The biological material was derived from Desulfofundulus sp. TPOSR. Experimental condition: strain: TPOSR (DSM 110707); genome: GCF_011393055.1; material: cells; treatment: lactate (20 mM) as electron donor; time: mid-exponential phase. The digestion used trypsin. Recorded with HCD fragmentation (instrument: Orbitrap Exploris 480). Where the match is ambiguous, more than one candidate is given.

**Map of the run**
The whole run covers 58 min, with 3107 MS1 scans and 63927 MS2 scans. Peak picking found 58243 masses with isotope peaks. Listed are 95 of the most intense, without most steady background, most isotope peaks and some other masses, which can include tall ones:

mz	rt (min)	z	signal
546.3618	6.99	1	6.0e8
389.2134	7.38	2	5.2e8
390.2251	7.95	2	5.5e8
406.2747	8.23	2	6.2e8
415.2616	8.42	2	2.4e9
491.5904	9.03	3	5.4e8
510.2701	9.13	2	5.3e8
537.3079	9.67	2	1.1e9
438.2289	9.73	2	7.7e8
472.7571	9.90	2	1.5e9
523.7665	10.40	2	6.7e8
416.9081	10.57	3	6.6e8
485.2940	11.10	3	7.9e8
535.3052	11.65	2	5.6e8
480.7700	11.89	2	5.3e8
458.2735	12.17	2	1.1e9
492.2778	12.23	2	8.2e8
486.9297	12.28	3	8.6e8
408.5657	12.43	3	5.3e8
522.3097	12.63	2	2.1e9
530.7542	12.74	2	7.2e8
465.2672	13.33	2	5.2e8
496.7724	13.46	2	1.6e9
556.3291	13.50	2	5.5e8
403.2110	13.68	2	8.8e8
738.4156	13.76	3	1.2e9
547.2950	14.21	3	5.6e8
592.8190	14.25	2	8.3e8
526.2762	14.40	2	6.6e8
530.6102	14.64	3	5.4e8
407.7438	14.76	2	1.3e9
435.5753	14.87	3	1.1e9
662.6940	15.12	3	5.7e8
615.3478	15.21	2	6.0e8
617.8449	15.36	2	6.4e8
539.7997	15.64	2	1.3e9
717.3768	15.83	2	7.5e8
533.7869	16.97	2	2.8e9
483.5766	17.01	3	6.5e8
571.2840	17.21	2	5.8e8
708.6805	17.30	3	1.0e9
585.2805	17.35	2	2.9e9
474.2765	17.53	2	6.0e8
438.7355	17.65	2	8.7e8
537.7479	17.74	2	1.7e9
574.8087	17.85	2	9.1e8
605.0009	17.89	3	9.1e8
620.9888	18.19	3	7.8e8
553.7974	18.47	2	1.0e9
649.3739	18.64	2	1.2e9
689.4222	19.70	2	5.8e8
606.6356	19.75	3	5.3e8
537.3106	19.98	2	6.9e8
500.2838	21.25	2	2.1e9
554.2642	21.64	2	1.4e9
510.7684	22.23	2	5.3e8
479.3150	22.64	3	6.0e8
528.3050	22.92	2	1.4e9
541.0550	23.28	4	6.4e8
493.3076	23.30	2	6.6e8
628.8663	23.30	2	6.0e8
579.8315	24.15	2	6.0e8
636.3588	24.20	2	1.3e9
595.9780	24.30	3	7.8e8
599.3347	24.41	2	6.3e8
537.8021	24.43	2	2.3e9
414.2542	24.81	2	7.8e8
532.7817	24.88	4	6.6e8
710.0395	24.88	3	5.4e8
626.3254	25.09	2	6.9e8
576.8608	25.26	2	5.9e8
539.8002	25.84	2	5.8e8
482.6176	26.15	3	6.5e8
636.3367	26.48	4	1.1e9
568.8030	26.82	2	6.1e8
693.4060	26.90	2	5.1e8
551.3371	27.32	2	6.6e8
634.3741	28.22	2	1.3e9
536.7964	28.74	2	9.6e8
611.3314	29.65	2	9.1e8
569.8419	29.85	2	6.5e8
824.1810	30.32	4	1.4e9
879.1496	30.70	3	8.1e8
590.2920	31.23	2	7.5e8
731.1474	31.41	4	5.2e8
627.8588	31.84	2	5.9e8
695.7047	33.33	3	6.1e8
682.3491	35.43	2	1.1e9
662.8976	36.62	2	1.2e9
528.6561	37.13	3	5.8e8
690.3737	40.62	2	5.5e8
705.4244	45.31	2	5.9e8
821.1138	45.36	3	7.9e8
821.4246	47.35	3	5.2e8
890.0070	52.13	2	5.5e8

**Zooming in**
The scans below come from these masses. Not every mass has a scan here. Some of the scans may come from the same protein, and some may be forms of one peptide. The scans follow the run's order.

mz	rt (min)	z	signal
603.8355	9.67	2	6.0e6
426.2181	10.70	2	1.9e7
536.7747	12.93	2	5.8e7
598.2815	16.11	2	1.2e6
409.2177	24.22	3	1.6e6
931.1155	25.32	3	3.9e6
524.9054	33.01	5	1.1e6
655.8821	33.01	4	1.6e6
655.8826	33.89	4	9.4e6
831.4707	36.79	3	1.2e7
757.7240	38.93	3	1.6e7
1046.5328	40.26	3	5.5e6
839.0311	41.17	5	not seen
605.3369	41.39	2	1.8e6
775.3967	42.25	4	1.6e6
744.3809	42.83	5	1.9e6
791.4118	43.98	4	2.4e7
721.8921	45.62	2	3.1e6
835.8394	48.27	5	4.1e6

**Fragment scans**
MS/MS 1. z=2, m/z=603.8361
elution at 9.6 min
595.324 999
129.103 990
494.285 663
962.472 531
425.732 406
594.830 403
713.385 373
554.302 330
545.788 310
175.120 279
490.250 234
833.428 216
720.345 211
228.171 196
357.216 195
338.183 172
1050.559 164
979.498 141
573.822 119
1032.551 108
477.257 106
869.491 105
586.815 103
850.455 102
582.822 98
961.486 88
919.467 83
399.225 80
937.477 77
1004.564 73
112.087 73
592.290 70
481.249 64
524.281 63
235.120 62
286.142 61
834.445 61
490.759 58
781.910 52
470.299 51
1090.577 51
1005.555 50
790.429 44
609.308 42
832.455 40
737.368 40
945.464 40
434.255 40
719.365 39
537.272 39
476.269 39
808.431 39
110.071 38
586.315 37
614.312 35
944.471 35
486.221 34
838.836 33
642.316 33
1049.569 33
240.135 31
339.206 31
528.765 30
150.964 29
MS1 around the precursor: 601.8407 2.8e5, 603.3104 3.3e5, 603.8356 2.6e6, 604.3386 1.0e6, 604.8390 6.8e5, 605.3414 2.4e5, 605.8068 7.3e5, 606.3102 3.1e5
Assigned peaks: 175.12 -> y1, 338.18 -> y2, 494.29 -> y3, 609.31 -> y4, 737.37 -> y5, 850.46 -> y6, 425.73 -> y6 2+, 979.50 -> y7, 490.25 -> y7 2+, 554.30 -> y8 2+, 228.17 -> b2, 357.22 -> b3, 470.30 -> b4, 713.39 -> b6, 869.49 -> b7, 1032.55 -> b8, 477.26 -> y3-NH3, 592.29 -> y4-NH3, 719.37 -> y5-H2O, 720.35 -> y5-NH3, 833.43 -> y6-NH3, 961.49 -> y7-H2O, 962.47 -> y7-NH3, 481.25 -> y7-H2O 2+, 1090.58 -> y8-NH3, 545.79 -> y8-NH3 2+, 339.21 -> b3-H2O, 594.83 -> precursor-H2O 2+, 595.32 -> precursor-NH3 2+, 486.22 -> int. EIQD, 112.09 -> imm. R-NH3
Assignment: VKEIQDRYR
Estimated probability: 99%
Not ruled out: nothing close

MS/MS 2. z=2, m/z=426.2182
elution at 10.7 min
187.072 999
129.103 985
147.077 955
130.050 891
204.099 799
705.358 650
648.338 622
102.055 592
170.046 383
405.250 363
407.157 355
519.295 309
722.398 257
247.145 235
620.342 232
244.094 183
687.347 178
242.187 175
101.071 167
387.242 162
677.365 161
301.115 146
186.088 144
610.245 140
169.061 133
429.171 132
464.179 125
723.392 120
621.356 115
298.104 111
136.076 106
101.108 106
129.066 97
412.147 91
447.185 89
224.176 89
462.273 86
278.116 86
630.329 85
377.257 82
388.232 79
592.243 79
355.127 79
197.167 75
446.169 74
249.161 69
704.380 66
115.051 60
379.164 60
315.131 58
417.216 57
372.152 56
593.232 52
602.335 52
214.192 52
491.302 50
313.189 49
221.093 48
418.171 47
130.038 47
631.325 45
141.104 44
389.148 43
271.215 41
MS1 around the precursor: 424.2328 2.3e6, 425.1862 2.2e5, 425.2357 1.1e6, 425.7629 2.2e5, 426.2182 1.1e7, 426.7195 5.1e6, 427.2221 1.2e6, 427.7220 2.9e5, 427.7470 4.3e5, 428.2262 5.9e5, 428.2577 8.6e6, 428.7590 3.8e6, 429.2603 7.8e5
Assigned peaks: 147.08 -> y1, 204.10 -> y2, 447.19 -> y5, 610.25 -> y6, 242.19 -> b2, 405.25 -> b3, 462.27 -> b4, 519.30 -> b5, 648.34 -> b6, 705.36 -> b7, 129.07 -> y1-H2O, 130.05 -> y1-NH3, 186.09 -> y2-H2O, 187.07 -> y2-NH3, 315.13 -> y3-H2O, 372.15 -> y4-H2O, 429.17 -> y5-H2O, 592.24 -> y6-H2O, 224.18 -> b2-H2O, 387.24 -> b3-H2O, 630.33 -> b6-H2O, 687.35 -> b7-H2O, 101.11 -> a1, 214.19 -> a2, 377.26 -> a3, 491.30 -> a5, 620.34 -> a6, 677.37 -> a7, 417.22 -> precursor-H2O 2+, 115.05 -> int. GG, 221.09 -> int. YG, 244.09 -> int. GGE, 278.12 -> int. YGG, 301.12 -> int. GGEG, 407.16 -> int. YGGE, 101.07 -> imm. Q, 102.06 -> imm. E, 136.08 -> imm. Y
Assignment: KLYGGEGQ
Estimated probability: 99%
Not ruled out: nothing close

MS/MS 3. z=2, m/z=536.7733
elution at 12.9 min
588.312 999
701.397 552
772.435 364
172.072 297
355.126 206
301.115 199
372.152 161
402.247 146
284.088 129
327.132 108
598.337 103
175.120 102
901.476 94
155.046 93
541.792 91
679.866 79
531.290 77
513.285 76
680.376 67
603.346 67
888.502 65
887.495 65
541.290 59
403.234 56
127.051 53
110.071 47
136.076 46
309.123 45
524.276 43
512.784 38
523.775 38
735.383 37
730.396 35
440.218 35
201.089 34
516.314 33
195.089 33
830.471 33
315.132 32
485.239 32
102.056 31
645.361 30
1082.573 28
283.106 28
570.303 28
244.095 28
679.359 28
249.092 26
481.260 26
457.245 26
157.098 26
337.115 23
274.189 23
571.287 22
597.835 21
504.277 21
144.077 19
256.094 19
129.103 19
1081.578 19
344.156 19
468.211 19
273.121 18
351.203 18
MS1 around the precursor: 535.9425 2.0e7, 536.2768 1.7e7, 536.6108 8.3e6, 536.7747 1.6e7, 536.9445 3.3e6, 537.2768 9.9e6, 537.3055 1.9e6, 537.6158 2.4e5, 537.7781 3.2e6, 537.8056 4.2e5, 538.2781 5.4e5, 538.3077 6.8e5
Assigned peaks: 175.12 -> y1, 274.19 -> y2, 402.25 -> y4, 531.29 -> y5, 588.31 -> y6, 701.40 -> y7, 351.20 -> y7 2+, 772.44 -> y8, 901.48 -> y9, 172.07 -> b2, 301.12 -> b3, 372.15 -> b4, 485.24 -> b5, 513.29 -> y5-H2O, 570.30 -> y6-H2O, 571.29 -> y6-NH3, 155.05 -> b2-NH3, 283.11 -> b3-H2O, 284.09 -> b3-NH3, 355.13 -> b4-NH3, 468.21 -> b5-NH3, 144.08 -> a2, 273.12 -> a3, 344.16 -> a4, 457.25 -> a5, 201.09 -> int. EA, 244.10 -> int. NE, 315.13 -> int. NEA, 102.06 -> imm. E
Assignment: GNEAIGEGAVR
Estimated probability: 99%
Not ruled out: nothing close
Apparently also in the isolation window: M[+15.9949]TYIGHGGKEIVER, charge 3, m/z 535.94; its peaks: 249.09 -> b2, 403.23 -> y3, 516.31 -> y4, 645.36 -> y5, 830.47 -> y7, 887.50 -> y8, 1081.58 -> y10

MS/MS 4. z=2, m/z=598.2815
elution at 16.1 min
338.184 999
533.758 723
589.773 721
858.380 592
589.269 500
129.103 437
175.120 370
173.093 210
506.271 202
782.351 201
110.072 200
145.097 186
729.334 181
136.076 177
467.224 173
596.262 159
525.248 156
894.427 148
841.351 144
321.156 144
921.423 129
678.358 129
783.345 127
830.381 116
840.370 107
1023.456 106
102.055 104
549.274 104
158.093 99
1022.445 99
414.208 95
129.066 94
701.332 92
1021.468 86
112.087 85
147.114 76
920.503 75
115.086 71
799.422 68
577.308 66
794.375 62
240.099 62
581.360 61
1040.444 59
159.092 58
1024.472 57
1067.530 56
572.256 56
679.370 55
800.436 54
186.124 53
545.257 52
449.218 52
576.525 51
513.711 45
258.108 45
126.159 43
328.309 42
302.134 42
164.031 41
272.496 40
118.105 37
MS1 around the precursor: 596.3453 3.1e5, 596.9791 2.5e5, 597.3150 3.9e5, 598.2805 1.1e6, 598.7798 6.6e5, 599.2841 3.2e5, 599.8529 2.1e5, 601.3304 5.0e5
Assigned peaks: 175.12 -> y1, 338.18 -> y2, 467.22 -> y3, 596.26 -> y4, 782.35 -> y5, 533.76 -> y7 2+, 258.11 -> b2, 414.21 -> b3, 729.33 -> b5, 858.38 -> b6, 158.09 -> y1-NH3, 321.16 -> y2-NH3, 449.22 -> y3-H2O, 921.42 -> y6-NH3, 525.25 -> y7-NH3 2+, 240.10 -> b2-H2O, 840.37 -> b6-H2O, 841.35 -> b6-NH3, 102.06 -> a1, 830.38 -> a6, 589.27 -> precursor-H2O 2+, 589.77 -> precursor-NH3 2+, 112.09 -> imm. R-NH3, 136.08 -> imm. Y, 159.09 -> imm. W
Assignment: EQRWEEYR
Estimated probability: 99%
Not ruled out: nothing close

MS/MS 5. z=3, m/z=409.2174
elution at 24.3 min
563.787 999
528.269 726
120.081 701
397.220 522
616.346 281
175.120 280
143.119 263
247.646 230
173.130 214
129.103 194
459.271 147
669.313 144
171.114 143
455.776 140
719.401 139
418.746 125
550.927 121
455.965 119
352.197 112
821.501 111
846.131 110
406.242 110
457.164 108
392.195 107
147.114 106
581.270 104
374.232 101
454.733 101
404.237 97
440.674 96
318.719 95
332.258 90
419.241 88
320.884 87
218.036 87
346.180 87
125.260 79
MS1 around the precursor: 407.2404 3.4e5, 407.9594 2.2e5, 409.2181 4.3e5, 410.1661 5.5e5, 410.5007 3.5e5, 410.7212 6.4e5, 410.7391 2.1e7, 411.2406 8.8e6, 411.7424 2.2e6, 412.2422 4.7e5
Assigned peaks: 175.12 -> y1, 247.65 -> y3 2+, 397.22 -> y6 2+, 454.73 -> y7 2+, 528.27 -> y8 2+, 563.79 -> y9 2+, 171.11 -> b2, 143.12 -> a2, 120.08 -> imm. F
Assignment: VAFDLADRYR
Estimated probability: 99%
Not ruled out: nothing close

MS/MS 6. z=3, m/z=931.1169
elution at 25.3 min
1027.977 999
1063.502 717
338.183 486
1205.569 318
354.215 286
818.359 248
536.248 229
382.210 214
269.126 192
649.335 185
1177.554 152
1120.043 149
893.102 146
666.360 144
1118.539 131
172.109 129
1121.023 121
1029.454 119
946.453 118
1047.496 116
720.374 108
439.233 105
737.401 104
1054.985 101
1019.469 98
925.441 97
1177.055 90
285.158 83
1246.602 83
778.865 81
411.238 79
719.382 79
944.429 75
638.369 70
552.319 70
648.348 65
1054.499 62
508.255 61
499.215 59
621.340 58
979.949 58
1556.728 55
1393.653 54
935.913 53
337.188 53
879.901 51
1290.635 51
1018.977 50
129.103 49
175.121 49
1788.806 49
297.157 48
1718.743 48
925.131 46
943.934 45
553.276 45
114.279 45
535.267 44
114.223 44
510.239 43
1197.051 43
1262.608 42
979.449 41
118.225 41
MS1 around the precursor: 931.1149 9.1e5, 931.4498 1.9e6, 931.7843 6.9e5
Assigned peaks: 175.12 -> y1, 338.18 -> y2, 510.24 -> y4, 818.36 -> y8, 946.45 -> y9, 1047.50 -> y10, 1118.54 -> y11, 1246.60 -> y12, 1393.65 -> y13, 1556.73 -> y14, 778.87 -> y14 2+, 879.90 -> y16 2+, 943.93 -> y17 2+, 979.45 -> y18 2+, 1027.98 -> y19 2+, 1063.50 -> y20 2+, 1120.04 -> y21 2+, 1177.06 -> y22 2+, 1205.57 -> y23 2+, 1290.64 -> y25 2+, 893.10 -> y26 3+, 269.13 -> b4, 382.21 -> b5, 439.23 -> b6, 553.28 -> b7, 666.36 -> b8, 737.40 -> b9, 1018.98 -> y19-H2O 2+, 1019.47 -> y19-NH3 2+, 1054.50 -> y20-H2O 2+, 1054.99 -> y20-NH3 2+, 1197.05 -> y23-NH3 2+, 535.27 -> b7-H2O, 536.25 -> b7-NH3, 648.35 -> b8-H2O, 649.34 -> b8-NH3, 719.38 -> b9-H2O, 720.37 -> b9-NH3, 354.22 -> a5, 411.24 -> a6, 638.37 -> a8, 925.44 -> precursor-NH3 3+, 285.16 -> int. LGN, 297.16 -> int. PAQ, 499.22 -> int. PAQSD, 552.32 -> int. PGLGNI, 944.43 -> y17 2+ 13C, 979.95 -> y18 2+ 13C, 1177.55 -> y22 2+ 13C
Assignment: GGPGLGNIAPAQSDYFQATKGGGHGDYR
Estimated probability: 99%
Not ruled out: nothing close

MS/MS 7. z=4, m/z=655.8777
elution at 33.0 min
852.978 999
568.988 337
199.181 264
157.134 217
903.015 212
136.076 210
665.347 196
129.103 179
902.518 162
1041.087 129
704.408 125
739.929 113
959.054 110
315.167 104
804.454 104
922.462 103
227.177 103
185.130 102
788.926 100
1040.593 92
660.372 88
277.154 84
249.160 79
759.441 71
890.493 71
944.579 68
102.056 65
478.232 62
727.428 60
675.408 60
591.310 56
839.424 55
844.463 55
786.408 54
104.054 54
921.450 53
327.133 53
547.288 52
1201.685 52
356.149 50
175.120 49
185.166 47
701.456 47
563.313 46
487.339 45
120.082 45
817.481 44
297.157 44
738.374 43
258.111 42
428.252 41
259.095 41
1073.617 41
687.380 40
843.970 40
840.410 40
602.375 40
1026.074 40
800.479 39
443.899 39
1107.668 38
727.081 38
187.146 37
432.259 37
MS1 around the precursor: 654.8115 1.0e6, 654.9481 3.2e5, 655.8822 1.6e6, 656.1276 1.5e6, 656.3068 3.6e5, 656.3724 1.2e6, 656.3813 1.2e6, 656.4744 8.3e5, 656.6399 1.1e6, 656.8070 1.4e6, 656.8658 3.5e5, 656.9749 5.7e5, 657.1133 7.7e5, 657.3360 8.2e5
Assigned peaks: 487.34 -> y4, 1107.67 -> y9, 675.41 -> y11 2+, 739.93 -> y12 2+, 804.45 -> y13 2+, 852.98 -> y14 2+, 568.99 -> y14 3+, 902.52 -> y15 2+, 959.05 -> y16 2+, 1040.59 -> y17 2+, 227.18 -> b2, 428.25 -> b4, 704.41 -> b6, 817.48 -> b7, 129.10 -> y1-H2O, 843.97 -> y14-H2O 2+, 844.46 -> y14-NH3 2+, 687.38 -> b6-NH3, 199.18 -> a2, 157.13 -> int. LA-CO, 185.13 -> int. LA, 249.16 -> int. LY-CO, 258.11 -> int. EQ, 259.10 -> int. EE, 277.15 -> int. LY, 297.16 -> int. INS-H2O, 315.17 -> int. INS, 356.15 -> int. PEE, 478.23 -> int. NSLY, 102.06 -> imm. E, 136.08 -> imm. Y, 903.02 -> y15 2+ 13C, 1041.09 -> y17 2+ 13C
Assignment: LINSLYIVPEELEQHNLKLARK
Estimated probability: 99%
Not ruled out: nothing close

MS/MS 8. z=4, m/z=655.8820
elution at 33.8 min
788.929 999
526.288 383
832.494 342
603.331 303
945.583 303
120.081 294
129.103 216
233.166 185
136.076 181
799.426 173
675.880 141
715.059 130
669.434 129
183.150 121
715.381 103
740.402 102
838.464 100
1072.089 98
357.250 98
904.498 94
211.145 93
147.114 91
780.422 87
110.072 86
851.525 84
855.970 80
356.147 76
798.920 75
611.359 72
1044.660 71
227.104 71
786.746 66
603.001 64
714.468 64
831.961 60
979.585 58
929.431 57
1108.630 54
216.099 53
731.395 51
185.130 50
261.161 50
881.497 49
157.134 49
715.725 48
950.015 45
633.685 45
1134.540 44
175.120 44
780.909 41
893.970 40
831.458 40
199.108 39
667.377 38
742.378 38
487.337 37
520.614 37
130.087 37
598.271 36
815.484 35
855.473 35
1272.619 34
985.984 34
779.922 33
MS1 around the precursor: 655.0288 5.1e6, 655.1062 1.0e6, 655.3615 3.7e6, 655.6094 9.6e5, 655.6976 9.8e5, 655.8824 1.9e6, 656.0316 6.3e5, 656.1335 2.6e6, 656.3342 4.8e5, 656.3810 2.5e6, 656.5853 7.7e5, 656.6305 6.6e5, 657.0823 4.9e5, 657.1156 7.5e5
Assigned peaks: 175.12 -> y1, 487.34 -> y4, 714.47 -> y6, 851.53 -> y7, 979.59 -> y8, 1108.63 -> y9, 611.36 -> y10 2+, 675.88 -> y11 2+, 740.40 -> y12 2+, 788.93 -> y13 2+, 526.29 -> y13 3+, 838.46 -> y14 2+, 669.43 -> b6, 832.49 -> b7, 945.58 -> b8, 731.40 -> y12-H2O 2+, 779.92 -> y13-H2O 2+, 780.42 -> y13-NH3 2+, 157.13 -> int. LA-CO, 185.13 -> int. LA, 199.11 -> int. PE-CO, 227.10 -> int. PE, 356.15 -> int. PEE, 598.27 -> int. PEELE, 110.07 -> imm. H, 136.08 -> imm. Y
Assignment: KLINSLYIVPEELEQHNLKLAR
Estimated probability: 99%
Not ruled out: nothing close

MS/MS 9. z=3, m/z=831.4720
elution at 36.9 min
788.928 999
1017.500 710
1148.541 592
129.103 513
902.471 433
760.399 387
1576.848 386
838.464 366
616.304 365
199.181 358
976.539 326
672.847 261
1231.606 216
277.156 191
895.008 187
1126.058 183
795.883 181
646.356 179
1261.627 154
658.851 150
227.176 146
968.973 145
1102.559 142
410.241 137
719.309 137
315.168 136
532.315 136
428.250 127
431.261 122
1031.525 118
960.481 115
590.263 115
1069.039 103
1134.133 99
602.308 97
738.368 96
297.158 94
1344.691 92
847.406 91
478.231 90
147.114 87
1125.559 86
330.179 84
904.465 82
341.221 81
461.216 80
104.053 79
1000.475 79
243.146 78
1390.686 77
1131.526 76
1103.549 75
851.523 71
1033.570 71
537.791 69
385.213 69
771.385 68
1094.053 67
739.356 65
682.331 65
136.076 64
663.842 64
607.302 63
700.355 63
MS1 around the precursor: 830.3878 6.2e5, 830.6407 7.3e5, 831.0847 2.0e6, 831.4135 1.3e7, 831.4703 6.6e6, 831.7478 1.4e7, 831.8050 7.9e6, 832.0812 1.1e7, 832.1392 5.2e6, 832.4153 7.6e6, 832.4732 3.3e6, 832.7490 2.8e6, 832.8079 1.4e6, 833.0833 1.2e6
Relative to scan 7, the neutral mass is about 128.09 Da lighter. Shared peaks include scan 7's b2 and b4. Moved by the same mass, divided by the ion's charge: that scan's y14 2+ to 788.93 (y13 2+ here), y15 2+ to 838.46 (y14 2+ here), y16 2+ to 895.01 (y15 2+ here), y17 2+ to 976.54 (y16 2+ here).
Assigned peaks: 851.52 -> y7, 1576.85 -> y13, 788.93 -> y13 2+, 838.46 -> y14 2+, 895.01 -> y15 2+, 976.54 -> y16 2+, 227.18 -> b2, 341.22 -> b3, 428.25 -> b4, 410.24 -> b4-H2O, 199.18 -> a2, 297.16 -> int. INS-H2O, 315.17 -> int. INS, 478.23 -> int. NSLY, 136.08 -> imm. Y
Assignment: LINSLYIVPEELEQHNLKLAR
Estimated probability: 90%
Not ruled out: nothing close
Apparently also in the isolation window: GGKSMEEKLAAEIMDAANNTGGAVK, charge 3, m/z 831.41; its peaks: 147.11 -> y1, 243.15 -> b3, 330.18 -> b4, 431.26 -> y5, 461.22 -> b5, 532.32 -> y6, 590.26 -> b6, 646.36 -> y7, 719.31 -> b7, 760.40 -> y8, 847.41 -> b8, 902.47 -> y10, 960.48 -> b9, 1017.50 -> y11, 1031.53 -> b10, 1102.56 -> b11, 1148.54 -> y12, 1231.61 -> b12, 1261.63 -> y13, 1344.69 -> b13

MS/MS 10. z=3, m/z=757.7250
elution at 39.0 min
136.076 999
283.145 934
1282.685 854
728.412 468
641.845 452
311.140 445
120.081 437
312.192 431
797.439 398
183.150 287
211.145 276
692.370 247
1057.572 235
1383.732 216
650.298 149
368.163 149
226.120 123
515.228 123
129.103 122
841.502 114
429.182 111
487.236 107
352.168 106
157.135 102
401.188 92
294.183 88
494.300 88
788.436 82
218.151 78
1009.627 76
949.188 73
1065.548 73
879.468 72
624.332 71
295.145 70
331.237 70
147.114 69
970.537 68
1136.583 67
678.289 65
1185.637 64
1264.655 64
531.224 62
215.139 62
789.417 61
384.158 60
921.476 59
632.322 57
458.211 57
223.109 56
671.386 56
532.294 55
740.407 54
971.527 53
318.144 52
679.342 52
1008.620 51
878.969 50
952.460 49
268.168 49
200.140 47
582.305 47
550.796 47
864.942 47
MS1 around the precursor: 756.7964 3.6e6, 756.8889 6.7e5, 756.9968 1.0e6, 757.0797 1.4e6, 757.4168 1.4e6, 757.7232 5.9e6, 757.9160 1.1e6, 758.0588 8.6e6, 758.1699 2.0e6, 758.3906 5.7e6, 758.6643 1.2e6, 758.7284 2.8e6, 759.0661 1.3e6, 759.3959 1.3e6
Assigned peaks: 147.11 -> y1, 218.15 -> y2, 331.24 -> y3, 494.30 -> y4, 728.41 -> y6, 841.50 -> y7, 970.54 -> y8, 1057.57 -> y9, 1185.64 -> y10, 1282.69 -> y11, 641.85 -> y11 2+, 1383.73 -> y12, 692.37 -> y12 2+, 797.44 -> y14 2+, 878.97 -> y15 2+, 311.14 -> b2, 458.21 -> b3, 515.23 -> b4, 678.29 -> b5, 129.10 -> y1-H2O, 200.14 -> y2-H2O, 788.44 -> y14-H2O 2+, 283.15 -> a2, 487.24 -> a4, 650.30 -> a5, 183.15 -> int. PI-CO, 211.15 -> int. PI, 215.14 -> int. IT, 226.12 -> int. PQ, 294.18 -> int. PIT-H2O, 295.15 -> int. FF, 312.19 -> int. PIT, 318.14 -> int. GYP, 352.17 -> int. FFG, 368.16 -> int. FGY, 582.31 -> int. PHYLA, 120.08 -> imm. F, 136.08 -> imm. Y, 879.47 -> y15 2+ 13C
Assignment: YFFGYPITPQSELPHYLAK
Estimated probability: 99%
Not ruled out: nothing close

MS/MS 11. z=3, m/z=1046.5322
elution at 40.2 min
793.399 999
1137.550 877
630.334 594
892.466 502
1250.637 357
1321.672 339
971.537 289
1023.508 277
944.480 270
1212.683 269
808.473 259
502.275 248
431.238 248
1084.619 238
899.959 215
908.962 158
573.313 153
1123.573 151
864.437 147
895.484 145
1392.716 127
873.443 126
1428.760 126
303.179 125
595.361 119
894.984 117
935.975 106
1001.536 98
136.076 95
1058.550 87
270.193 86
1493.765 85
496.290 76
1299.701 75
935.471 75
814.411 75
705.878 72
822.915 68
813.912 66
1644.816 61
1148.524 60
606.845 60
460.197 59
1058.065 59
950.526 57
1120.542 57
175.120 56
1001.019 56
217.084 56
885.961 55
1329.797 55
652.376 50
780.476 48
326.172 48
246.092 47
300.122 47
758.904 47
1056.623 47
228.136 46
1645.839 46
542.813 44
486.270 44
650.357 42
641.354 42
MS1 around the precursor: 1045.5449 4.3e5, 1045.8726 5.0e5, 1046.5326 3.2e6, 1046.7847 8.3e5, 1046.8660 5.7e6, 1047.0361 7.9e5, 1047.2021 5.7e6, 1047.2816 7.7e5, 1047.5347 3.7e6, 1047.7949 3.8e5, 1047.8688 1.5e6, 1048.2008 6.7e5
Assigned peaks: -
Assignment: unknown

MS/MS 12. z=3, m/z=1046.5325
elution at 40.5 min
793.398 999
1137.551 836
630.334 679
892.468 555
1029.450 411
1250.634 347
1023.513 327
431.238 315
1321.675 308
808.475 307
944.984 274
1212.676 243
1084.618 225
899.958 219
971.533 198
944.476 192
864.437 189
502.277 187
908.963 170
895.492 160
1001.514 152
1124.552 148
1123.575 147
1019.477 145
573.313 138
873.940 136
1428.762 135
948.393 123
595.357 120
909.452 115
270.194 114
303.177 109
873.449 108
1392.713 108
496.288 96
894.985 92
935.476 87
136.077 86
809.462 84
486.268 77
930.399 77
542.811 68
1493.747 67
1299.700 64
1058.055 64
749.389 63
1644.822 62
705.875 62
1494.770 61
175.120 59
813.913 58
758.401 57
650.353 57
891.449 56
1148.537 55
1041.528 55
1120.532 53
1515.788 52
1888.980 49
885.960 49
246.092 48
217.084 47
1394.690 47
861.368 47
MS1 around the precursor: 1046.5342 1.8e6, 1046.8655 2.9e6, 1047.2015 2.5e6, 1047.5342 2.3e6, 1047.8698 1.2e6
Assigned peaks: -
Assignment: not identified

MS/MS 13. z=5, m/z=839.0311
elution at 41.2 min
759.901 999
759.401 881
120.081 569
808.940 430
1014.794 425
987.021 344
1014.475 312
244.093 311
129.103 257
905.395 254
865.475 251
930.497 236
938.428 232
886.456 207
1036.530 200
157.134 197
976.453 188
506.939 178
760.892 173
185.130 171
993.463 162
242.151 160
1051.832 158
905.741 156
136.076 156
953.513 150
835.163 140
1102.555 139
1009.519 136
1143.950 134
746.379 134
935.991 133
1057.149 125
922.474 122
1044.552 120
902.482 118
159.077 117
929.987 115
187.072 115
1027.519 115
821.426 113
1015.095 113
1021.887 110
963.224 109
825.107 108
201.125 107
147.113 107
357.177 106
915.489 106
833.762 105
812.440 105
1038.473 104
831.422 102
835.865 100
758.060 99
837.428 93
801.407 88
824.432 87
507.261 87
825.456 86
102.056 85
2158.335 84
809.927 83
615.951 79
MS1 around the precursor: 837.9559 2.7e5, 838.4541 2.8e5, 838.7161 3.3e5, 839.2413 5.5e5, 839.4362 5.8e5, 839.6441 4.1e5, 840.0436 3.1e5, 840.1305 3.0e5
Assigned peaks: 147.11 -> y1, 759.40 -> y14 2+, 808.94 -> y15 2+, 865.48 -> y16 2+, 929.99 -> y17 2+, 987.02 -> y18 2+, 185.13 -> b2, 242.15 -> b3, 1102.56 -> b10, 886.46 -> b16 2+, 935.99 -> b17 2+, 1036.53 -> b19 2+, 129.10 -> y1-H2O, 1027.52 -> b19-H2O 2+, 157.13 -> a2, 357.18 -> int. NEI, 102.06 -> imm. E, 120.08 -> imm. F, 759.90 -> y14 2+ 13C, 930.50 -> y17 2+ 13C
Assignment: ALGFVDQELERPM[+15.9949]IGVVNSFNEIVPGHMHLNEITAAVK
Estimated probability: 90%
Not ruled out: nothing close

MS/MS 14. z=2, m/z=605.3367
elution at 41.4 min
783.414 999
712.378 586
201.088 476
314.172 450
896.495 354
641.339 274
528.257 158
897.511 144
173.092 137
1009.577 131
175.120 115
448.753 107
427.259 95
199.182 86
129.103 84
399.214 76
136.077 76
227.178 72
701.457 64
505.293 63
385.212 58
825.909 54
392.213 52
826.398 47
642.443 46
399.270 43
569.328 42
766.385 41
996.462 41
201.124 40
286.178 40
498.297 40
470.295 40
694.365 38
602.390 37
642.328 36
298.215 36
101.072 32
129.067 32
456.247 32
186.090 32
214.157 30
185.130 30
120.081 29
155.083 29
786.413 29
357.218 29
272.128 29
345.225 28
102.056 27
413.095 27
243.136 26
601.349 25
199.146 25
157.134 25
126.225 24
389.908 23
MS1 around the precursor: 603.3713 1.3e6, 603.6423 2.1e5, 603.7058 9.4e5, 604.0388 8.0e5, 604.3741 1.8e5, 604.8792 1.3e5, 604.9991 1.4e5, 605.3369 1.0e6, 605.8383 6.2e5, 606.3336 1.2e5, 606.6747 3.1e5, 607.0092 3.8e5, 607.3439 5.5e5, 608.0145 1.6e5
Assigned peaks: 175.12 -> y1, 399.21 -> y3, 528.26 -> y4, 641.34 -> y5, 712.38 -> y6, 783.41 -> y7, 392.21 -> y7 2+, 896.50 -> y8, 448.75 -> y8 2+, 1009.58 -> y9, 505.29 -> y9 2+, 201.09 -> b2, 314.17 -> b3, 427.26 -> b4, 498.30 -> b5, 569.33 -> b6, 694.37 -> y6-H2O, 766.39 -> y7-NH3, 173.09 -> a2, 286.18 -> a3, 157.13 -> int. LA-CO, 185.13 -> int. LA, 199.18 -> int. LL-CO, 227.18 -> int. LL, 243.14 -> int. EL, 298.22 -> int. LLA, 385.21 -> int. AAIE, 102.06 -> imm. E
Assignment: AELLAAIESHR
Estimated probability: 99%
Not ruled out: nothing close

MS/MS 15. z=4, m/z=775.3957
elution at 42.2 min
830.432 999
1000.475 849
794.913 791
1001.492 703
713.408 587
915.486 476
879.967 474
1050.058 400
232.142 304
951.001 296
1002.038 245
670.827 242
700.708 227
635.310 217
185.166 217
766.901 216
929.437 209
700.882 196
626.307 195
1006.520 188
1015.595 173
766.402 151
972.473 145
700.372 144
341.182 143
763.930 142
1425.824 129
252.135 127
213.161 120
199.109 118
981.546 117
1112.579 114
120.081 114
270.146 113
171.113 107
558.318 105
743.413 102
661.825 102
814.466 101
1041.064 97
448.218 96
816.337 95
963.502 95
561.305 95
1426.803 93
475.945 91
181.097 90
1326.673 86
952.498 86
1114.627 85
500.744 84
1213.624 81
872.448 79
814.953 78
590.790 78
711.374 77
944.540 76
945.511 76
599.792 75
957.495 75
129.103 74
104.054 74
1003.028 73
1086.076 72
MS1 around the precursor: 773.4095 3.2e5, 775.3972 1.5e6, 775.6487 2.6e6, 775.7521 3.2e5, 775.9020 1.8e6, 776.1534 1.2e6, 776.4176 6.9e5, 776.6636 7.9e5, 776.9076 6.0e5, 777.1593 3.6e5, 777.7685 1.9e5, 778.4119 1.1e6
Assigned peaks: 232.14 -> y2, 448.22 -> y4, 561.31 -> y5, 558.32 -> y10 2+, 700.88 -> y13 2+, 766.40 -> y14 2+, 794.91 -> y15 2+, 830.43 -> y16 2+, 879.97 -> y17 2+, 915.49 -> y18 2+, 951.00 -> y19 2+, 1050.06 -> y21 2+, 700.37 -> y21 3+, 929.44 -> b9, 1000.48 -> b10, 500.74 -> b10 2+, 599.79 -> b12 2+, 635.31 -> b13 2+, 670.83 -> b14 2+, 1213.62 -> y11-NH3, 590.79 -> b12-H2O 2+, 626.31 -> b13-H2O 2+, 661.83 -> b14-H2O 2+, 972.47 -> a10, 171.11 -> int. AV, 181.10 -> int. PT-H2O, 199.11 -> int. PT, 252.14 -> int. APT-H2O, 270.15 -> int. APT, 341.18 -> int. APTA, 104.05 -> imm. M, 700.71 -> y21 3+ 13C, 766.90 -> y14 2+ 13C
Assignment: GGPGMREMLAPTAAVAGMGLDRDVALLTDGR
Estimated probability: 90%
Not ruled out: nothing close
Apparently also in the isolation window: VLAETRPDVMVDFTTPDVVAENIKTALR, charge 4, m/z 775.92; its peaks: 213.16 -> b2, 981.55 -> b9, 1015.60 -> y9, 1112.58 -> b10, 1326.67 -> b12

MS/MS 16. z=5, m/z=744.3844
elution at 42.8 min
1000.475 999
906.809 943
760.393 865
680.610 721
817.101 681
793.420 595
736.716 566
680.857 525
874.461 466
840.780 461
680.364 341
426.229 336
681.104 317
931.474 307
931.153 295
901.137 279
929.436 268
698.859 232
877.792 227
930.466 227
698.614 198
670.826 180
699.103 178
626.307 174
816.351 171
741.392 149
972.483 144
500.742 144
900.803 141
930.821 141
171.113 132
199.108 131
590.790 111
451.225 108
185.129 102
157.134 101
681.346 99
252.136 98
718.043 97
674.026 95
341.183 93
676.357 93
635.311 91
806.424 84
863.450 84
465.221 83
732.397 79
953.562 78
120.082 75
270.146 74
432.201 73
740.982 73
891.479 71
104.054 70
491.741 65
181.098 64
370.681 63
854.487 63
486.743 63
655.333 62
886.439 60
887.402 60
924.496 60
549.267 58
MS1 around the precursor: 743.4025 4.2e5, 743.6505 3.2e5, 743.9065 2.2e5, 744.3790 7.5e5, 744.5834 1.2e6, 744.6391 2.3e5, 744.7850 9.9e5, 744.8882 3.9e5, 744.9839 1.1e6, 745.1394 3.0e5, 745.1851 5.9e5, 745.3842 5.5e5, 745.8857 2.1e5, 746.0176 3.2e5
Against scan 15, this peptide measures about 619.33 Da heavier. Recurring here: that scan's b9, b10, b10 2+, b13 2+ and b14 2+. Moved by the same mass, divided by the ion's charge: that scan's y21 3+ to 906.81 (y27 3+ here).
Assigned peaks: 426.23 -> y8 2+, 732.40 -> y14 2+, 674.03 -> y19 3+, 736.72 -> y21 3+, 760.39 -> y22 3+, 793.42 -> y23 3+, 817.10 -> y24 3+, 840.78 -> y25 3+, 874.46 -> y26 3+, 906.81 -> y27 3+, 816.35 -> b8, 929.44 -> b9, 465.22 -> b9 2+, 1000.48 -> b10, 500.74 -> b10 2+, 549.27 -> b11 2+, 635.31 -> b13 2+, 670.83 -> b14 2+, 491.74 -> b10-H2O 2+, 590.79 -> b12-H2O 2+, 626.31 -> b13-H2O 2+, 972.48 -> a10, 740.98 -> precursor-NH3 5+, 157.13 -> int. LA-CO, 171.11 -> int. AV, 181.10 -> int. PT-H2O, 185.13 -> int. LA, 199.11 -> int. PT, 252.14 -> int. APT-H2O, 270.15 -> int. APT, 341.18 -> int. APTA, 104.05 -> imm. M, 120.08 -> imm. F
Assignment: GGPGMREMLAPTAAVAGMGLDRDVALLTDGRFSGATR
Estimated probability: 90%
Not ruled out: nothing close

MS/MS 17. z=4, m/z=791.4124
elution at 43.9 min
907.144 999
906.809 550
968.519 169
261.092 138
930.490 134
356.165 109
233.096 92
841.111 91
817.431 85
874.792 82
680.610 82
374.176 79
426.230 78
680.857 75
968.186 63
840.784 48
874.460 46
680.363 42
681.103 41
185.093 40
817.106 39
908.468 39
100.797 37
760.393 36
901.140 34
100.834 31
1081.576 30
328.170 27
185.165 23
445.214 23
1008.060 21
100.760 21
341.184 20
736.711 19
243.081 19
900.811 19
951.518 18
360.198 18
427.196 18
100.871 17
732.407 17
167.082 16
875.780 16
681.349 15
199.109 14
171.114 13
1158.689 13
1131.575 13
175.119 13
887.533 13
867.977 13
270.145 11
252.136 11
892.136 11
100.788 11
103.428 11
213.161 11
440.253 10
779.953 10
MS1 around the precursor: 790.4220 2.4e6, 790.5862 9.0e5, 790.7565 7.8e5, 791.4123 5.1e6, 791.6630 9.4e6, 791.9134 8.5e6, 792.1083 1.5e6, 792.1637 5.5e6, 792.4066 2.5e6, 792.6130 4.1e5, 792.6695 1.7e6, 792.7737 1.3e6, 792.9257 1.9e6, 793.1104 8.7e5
Against scan 16, the neutral mass is about 555.27 Da lighter. Shared peaks include scan 16's y8 2+, y14 2+, y21 3+, y22 3+, y24 3+, y25 3+, y26 3+ and y27 3+. Shifted by that mass: that scan's b8 to 261.09 (b2 here), b9 to 374.18 (b3 here), b10 to 445.21 (b4 here).
Assigned peaks: 175.12 -> y1, 426.23 -> y8 2+, 732.41 -> y14 2+, 867.98 -> y16 2+, 736.71 -> y21 3+, 760.39 -> y22 3+, 817.11 -> y24 3+, 840.78 -> y25 3+, 874.46 -> y26 3+, 906.81 -> y27 3+, 930.49 -> y28 3+, 968.19 -> y29 3+, 261.09 -> b2, 374.18 -> b3, 445.21 -> b4, 1131.58 -> y22-NH3 2+, 243.08 -> b2-H2O, 356.17 -> b3-H2O, 233.10 -> a2, 171.11 -> int. AV, 199.11 -> int. PT, 252.14 -> int. APT-H2O, 270.15 -> int. APT, 341.18 -> int. APTA, 440.25 -> int. PTAAV, 841.11 -> y25 3+ 13C, 874.79 -> y26 3+ 13C, 907.14 -> y27 3+ 13C, 968.52 -> y29 3+ 13C
Assignment: EMLAPTAAVAGMGLDRDVALLTDGRFSGATR
Estimated probability: 90%
Not ruled out: nothing close

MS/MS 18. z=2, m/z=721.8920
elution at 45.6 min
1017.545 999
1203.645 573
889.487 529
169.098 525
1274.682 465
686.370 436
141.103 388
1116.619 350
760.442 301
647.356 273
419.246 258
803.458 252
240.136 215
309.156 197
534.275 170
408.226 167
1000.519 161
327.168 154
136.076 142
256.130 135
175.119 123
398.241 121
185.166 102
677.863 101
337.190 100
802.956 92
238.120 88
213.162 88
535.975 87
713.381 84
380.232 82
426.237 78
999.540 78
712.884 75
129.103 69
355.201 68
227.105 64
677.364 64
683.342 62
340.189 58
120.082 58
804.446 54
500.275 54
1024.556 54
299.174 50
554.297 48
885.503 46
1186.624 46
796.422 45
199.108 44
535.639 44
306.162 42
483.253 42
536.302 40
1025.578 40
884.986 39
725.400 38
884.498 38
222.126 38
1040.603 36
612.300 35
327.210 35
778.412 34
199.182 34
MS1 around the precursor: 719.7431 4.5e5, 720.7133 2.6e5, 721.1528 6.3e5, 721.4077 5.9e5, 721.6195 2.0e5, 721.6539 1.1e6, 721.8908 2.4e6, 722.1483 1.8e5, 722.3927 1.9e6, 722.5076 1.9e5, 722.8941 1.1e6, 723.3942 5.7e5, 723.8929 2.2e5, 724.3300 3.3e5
Assigned peaks: 175.12 -> y1, 306.16 -> y2, 419.25 -> y3, 534.28 -> y4, 647.36 -> y5, 760.44 -> y6, 889.49 -> y7, 1017.55 -> y8, 1116.62 -> y9, 1203.65 -> y10, 1274.68 -> y11, 686.37 -> y12 2+, 169.10 -> b2, 240.14 -> b3, 327.17 -> b4, 426.24 -> b5, 554.30 -> b6, 683.34 -> b7, 796.42 -> b8, 999.54 -> y8-H2O, 1000.52 -> y8-NH3, 500.28 -> y8-H2O 2+, 1186.62 -> y10-NH3, 677.36 -> y12-H2O 2+, 677.86 -> y12-NH3 2+, 222.13 -> b3-H2O, 309.16 -> b4-H2O, 408.23 -> b5-H2O, 778.41 -> b8-H2O, 141.10 -> a2, 299.17 -> a4, 398.24 -> a5, 712.88 -> precursor-H2O 2+, 713.38 -> precursor-NH3 2+, 238.12 -> int. PAS-H2O, 256.13 -> int. PAS, 355.20 -> int. PASV, 612.30 -> int. PASVQE
Assignment: APASVQEIIDLMR
Estimated probability: 99%
Not ruled out: nothing close

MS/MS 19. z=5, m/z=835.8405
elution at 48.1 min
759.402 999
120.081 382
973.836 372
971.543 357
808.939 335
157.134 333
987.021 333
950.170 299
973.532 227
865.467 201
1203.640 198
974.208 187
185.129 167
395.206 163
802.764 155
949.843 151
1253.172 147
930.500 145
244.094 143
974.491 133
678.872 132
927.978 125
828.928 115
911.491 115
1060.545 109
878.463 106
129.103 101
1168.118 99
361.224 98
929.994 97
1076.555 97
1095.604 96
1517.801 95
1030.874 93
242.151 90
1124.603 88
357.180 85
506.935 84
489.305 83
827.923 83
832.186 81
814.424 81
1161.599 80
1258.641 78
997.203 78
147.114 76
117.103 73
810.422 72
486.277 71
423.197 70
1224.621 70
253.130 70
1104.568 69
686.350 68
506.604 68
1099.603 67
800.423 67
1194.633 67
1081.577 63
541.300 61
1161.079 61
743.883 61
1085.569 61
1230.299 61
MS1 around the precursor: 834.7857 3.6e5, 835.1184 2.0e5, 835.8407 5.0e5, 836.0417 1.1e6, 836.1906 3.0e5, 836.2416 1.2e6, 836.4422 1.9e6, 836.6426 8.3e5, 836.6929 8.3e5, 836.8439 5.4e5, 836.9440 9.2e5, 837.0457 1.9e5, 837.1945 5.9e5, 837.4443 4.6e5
Relative to scan 13, this peptide measures about 15.95 Da lighter. Shared peaks include that scan's b2, b3, y1, y14 2+, y15 2+, y16 2+, y17 2+ and y18 2+. Shifted by that mass, divided by the ion's charge: that scan's b16 2+ to 878.46.
Assigned peaks: 147.11 -> y1, 489.31 -> y5, 1095.60 -> y10, 1517.80 -> y14, 759.40 -> y14 2+, 506.60 -> y14 3+, 808.94 -> y15 2+, 865.47 -> y16 2+, 929.99 -> y17 2+, 987.02 -> y18 2+, 1060.55 -> y19 2+, 1161.08 -> y21 2+, 185.13 -> b2, 242.15 -> b3, 1258.64 -> b11, 743.88 -> b13 2+, 800.42 -> b14 2+, 828.93 -> b15 2+, 878.46 -> b16 2+, 927.98 -> b17 2+, 129.10 -> y1-H2O, 157.13 -> a2, 244.09 -> int. DQ, 357.18 -> int. NEI, 120.08 -> imm. F, 506.94 -> y14 3+ 13C, 930.50 -> y17 2+ 13C
Assignment: ALGFVDQELERPMIGVVNSFNEIVPGHMHLNEITAAVK
Estimated probability: 90%
Not ruled out: nothing close

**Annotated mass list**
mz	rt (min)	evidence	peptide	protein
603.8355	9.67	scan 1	VKEIQDRYR	YidC/Oxa1 family membrane protein insertase (A0A1M6D253)
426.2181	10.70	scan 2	KLYGGEGQ	2-oxoglutarate ferredoxin oxidoreductase subunit alpha (A0A1M6I7F4)
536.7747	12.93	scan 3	GNEAIGEGAVR	2-oxoglutarate ferredoxin oxidoreductase subunit alpha (A0A1M6I7F4)
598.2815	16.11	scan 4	EQRWEEYR	2-oxoglutarate ferredoxin oxidoreductase subunit alpha (A0A1M6I7F4)
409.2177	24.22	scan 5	VAFDLADRYR	2-oxoglutarate ferredoxin oxidoreductase subunit alpha (A0A1M6I7F4)
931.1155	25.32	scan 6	GGPGLGNIAPAQSDYFQATKGGGHGDYR	2-oxoglutarate ferredoxin oxidoreductase subunit alpha (A0A1M6I7F4)
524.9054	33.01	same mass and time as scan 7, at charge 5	LINSLYIVPEELEQHNLKLARK	2-oxoglutarate ferredoxin oxidoreductase subunit alpha (A0A1M6I7F4)
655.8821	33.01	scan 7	LINSLYIVPEELEQHNLKLARK	2-oxoglutarate ferredoxin oxidoreductase subunit alpha (A0A1M6I7F4)
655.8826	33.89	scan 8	KLINSLYIVPEELEQHNLKLAR	2-oxoglutarate ferredoxin oxidoreductase subunit alpha (A0A1M6I7F4)
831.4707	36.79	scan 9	LINSLYIVPEELEQHNLKLAR	2-oxoglutarate ferredoxin oxidoreductase subunit alpha (A0A1M6I7F4)
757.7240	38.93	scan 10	YFFGYPITPQSELPHYLAK	2-oxoglutarate ferredoxin oxidoreductase subunit alpha (A0A1M6I7F4)
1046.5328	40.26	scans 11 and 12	unknown	-
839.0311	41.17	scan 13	ALGFVDQELERPM[+15.9949]IGVVNSFNEIVPGHMHLNEITAAVK	ilvD
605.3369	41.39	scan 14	AELLAAIESHR	LAO/AO transport system kinase (A0A1M6DIX7)
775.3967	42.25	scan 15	GGPGMREMLAPTAAVAGMGLDRDVALLTDGR	ilvD
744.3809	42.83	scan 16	GGPGMREMLAPTAAVAGMGLDRDVALLTDGRFSGATR	ilvD
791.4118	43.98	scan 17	EMLAPTAAVAGMGLDRDVALLTDGRFSGATR	ilvD
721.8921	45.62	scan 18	APASVQEIIDLMR	2-oxoglutarate ferredoxin oxidoreductase subunit alpha (A0A1M6I7F4)
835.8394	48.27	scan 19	ALGFVDQELERPMIGVVNSFNEIVPGHMHLNEITAAVK	ilvD

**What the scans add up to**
- Scans 2, 3, 4, 5, 6, 7, 8, 9, 10 and 18: 10 peptides of 2-oxoglutarate ferredoxin oxidoreductase subunit alpha (SAMN02745219_02230, A0A1M6I7F4, Desulfofundulus thermosubterraneus). These scans cover residues 8-18, 23-41, 107-134, 139-161, 205-227, 235-242 and 346-353 of its 353 residues.
- Scans 13, 15, 16, 17 and 19: 4 peptides of Dihydroxy-acid dehydratase (ilvD, A0A1M6E5L9, Desulfofundulus thermosubterraneus). These scans cover residues 21-58 and 436-472 of its 552 residues.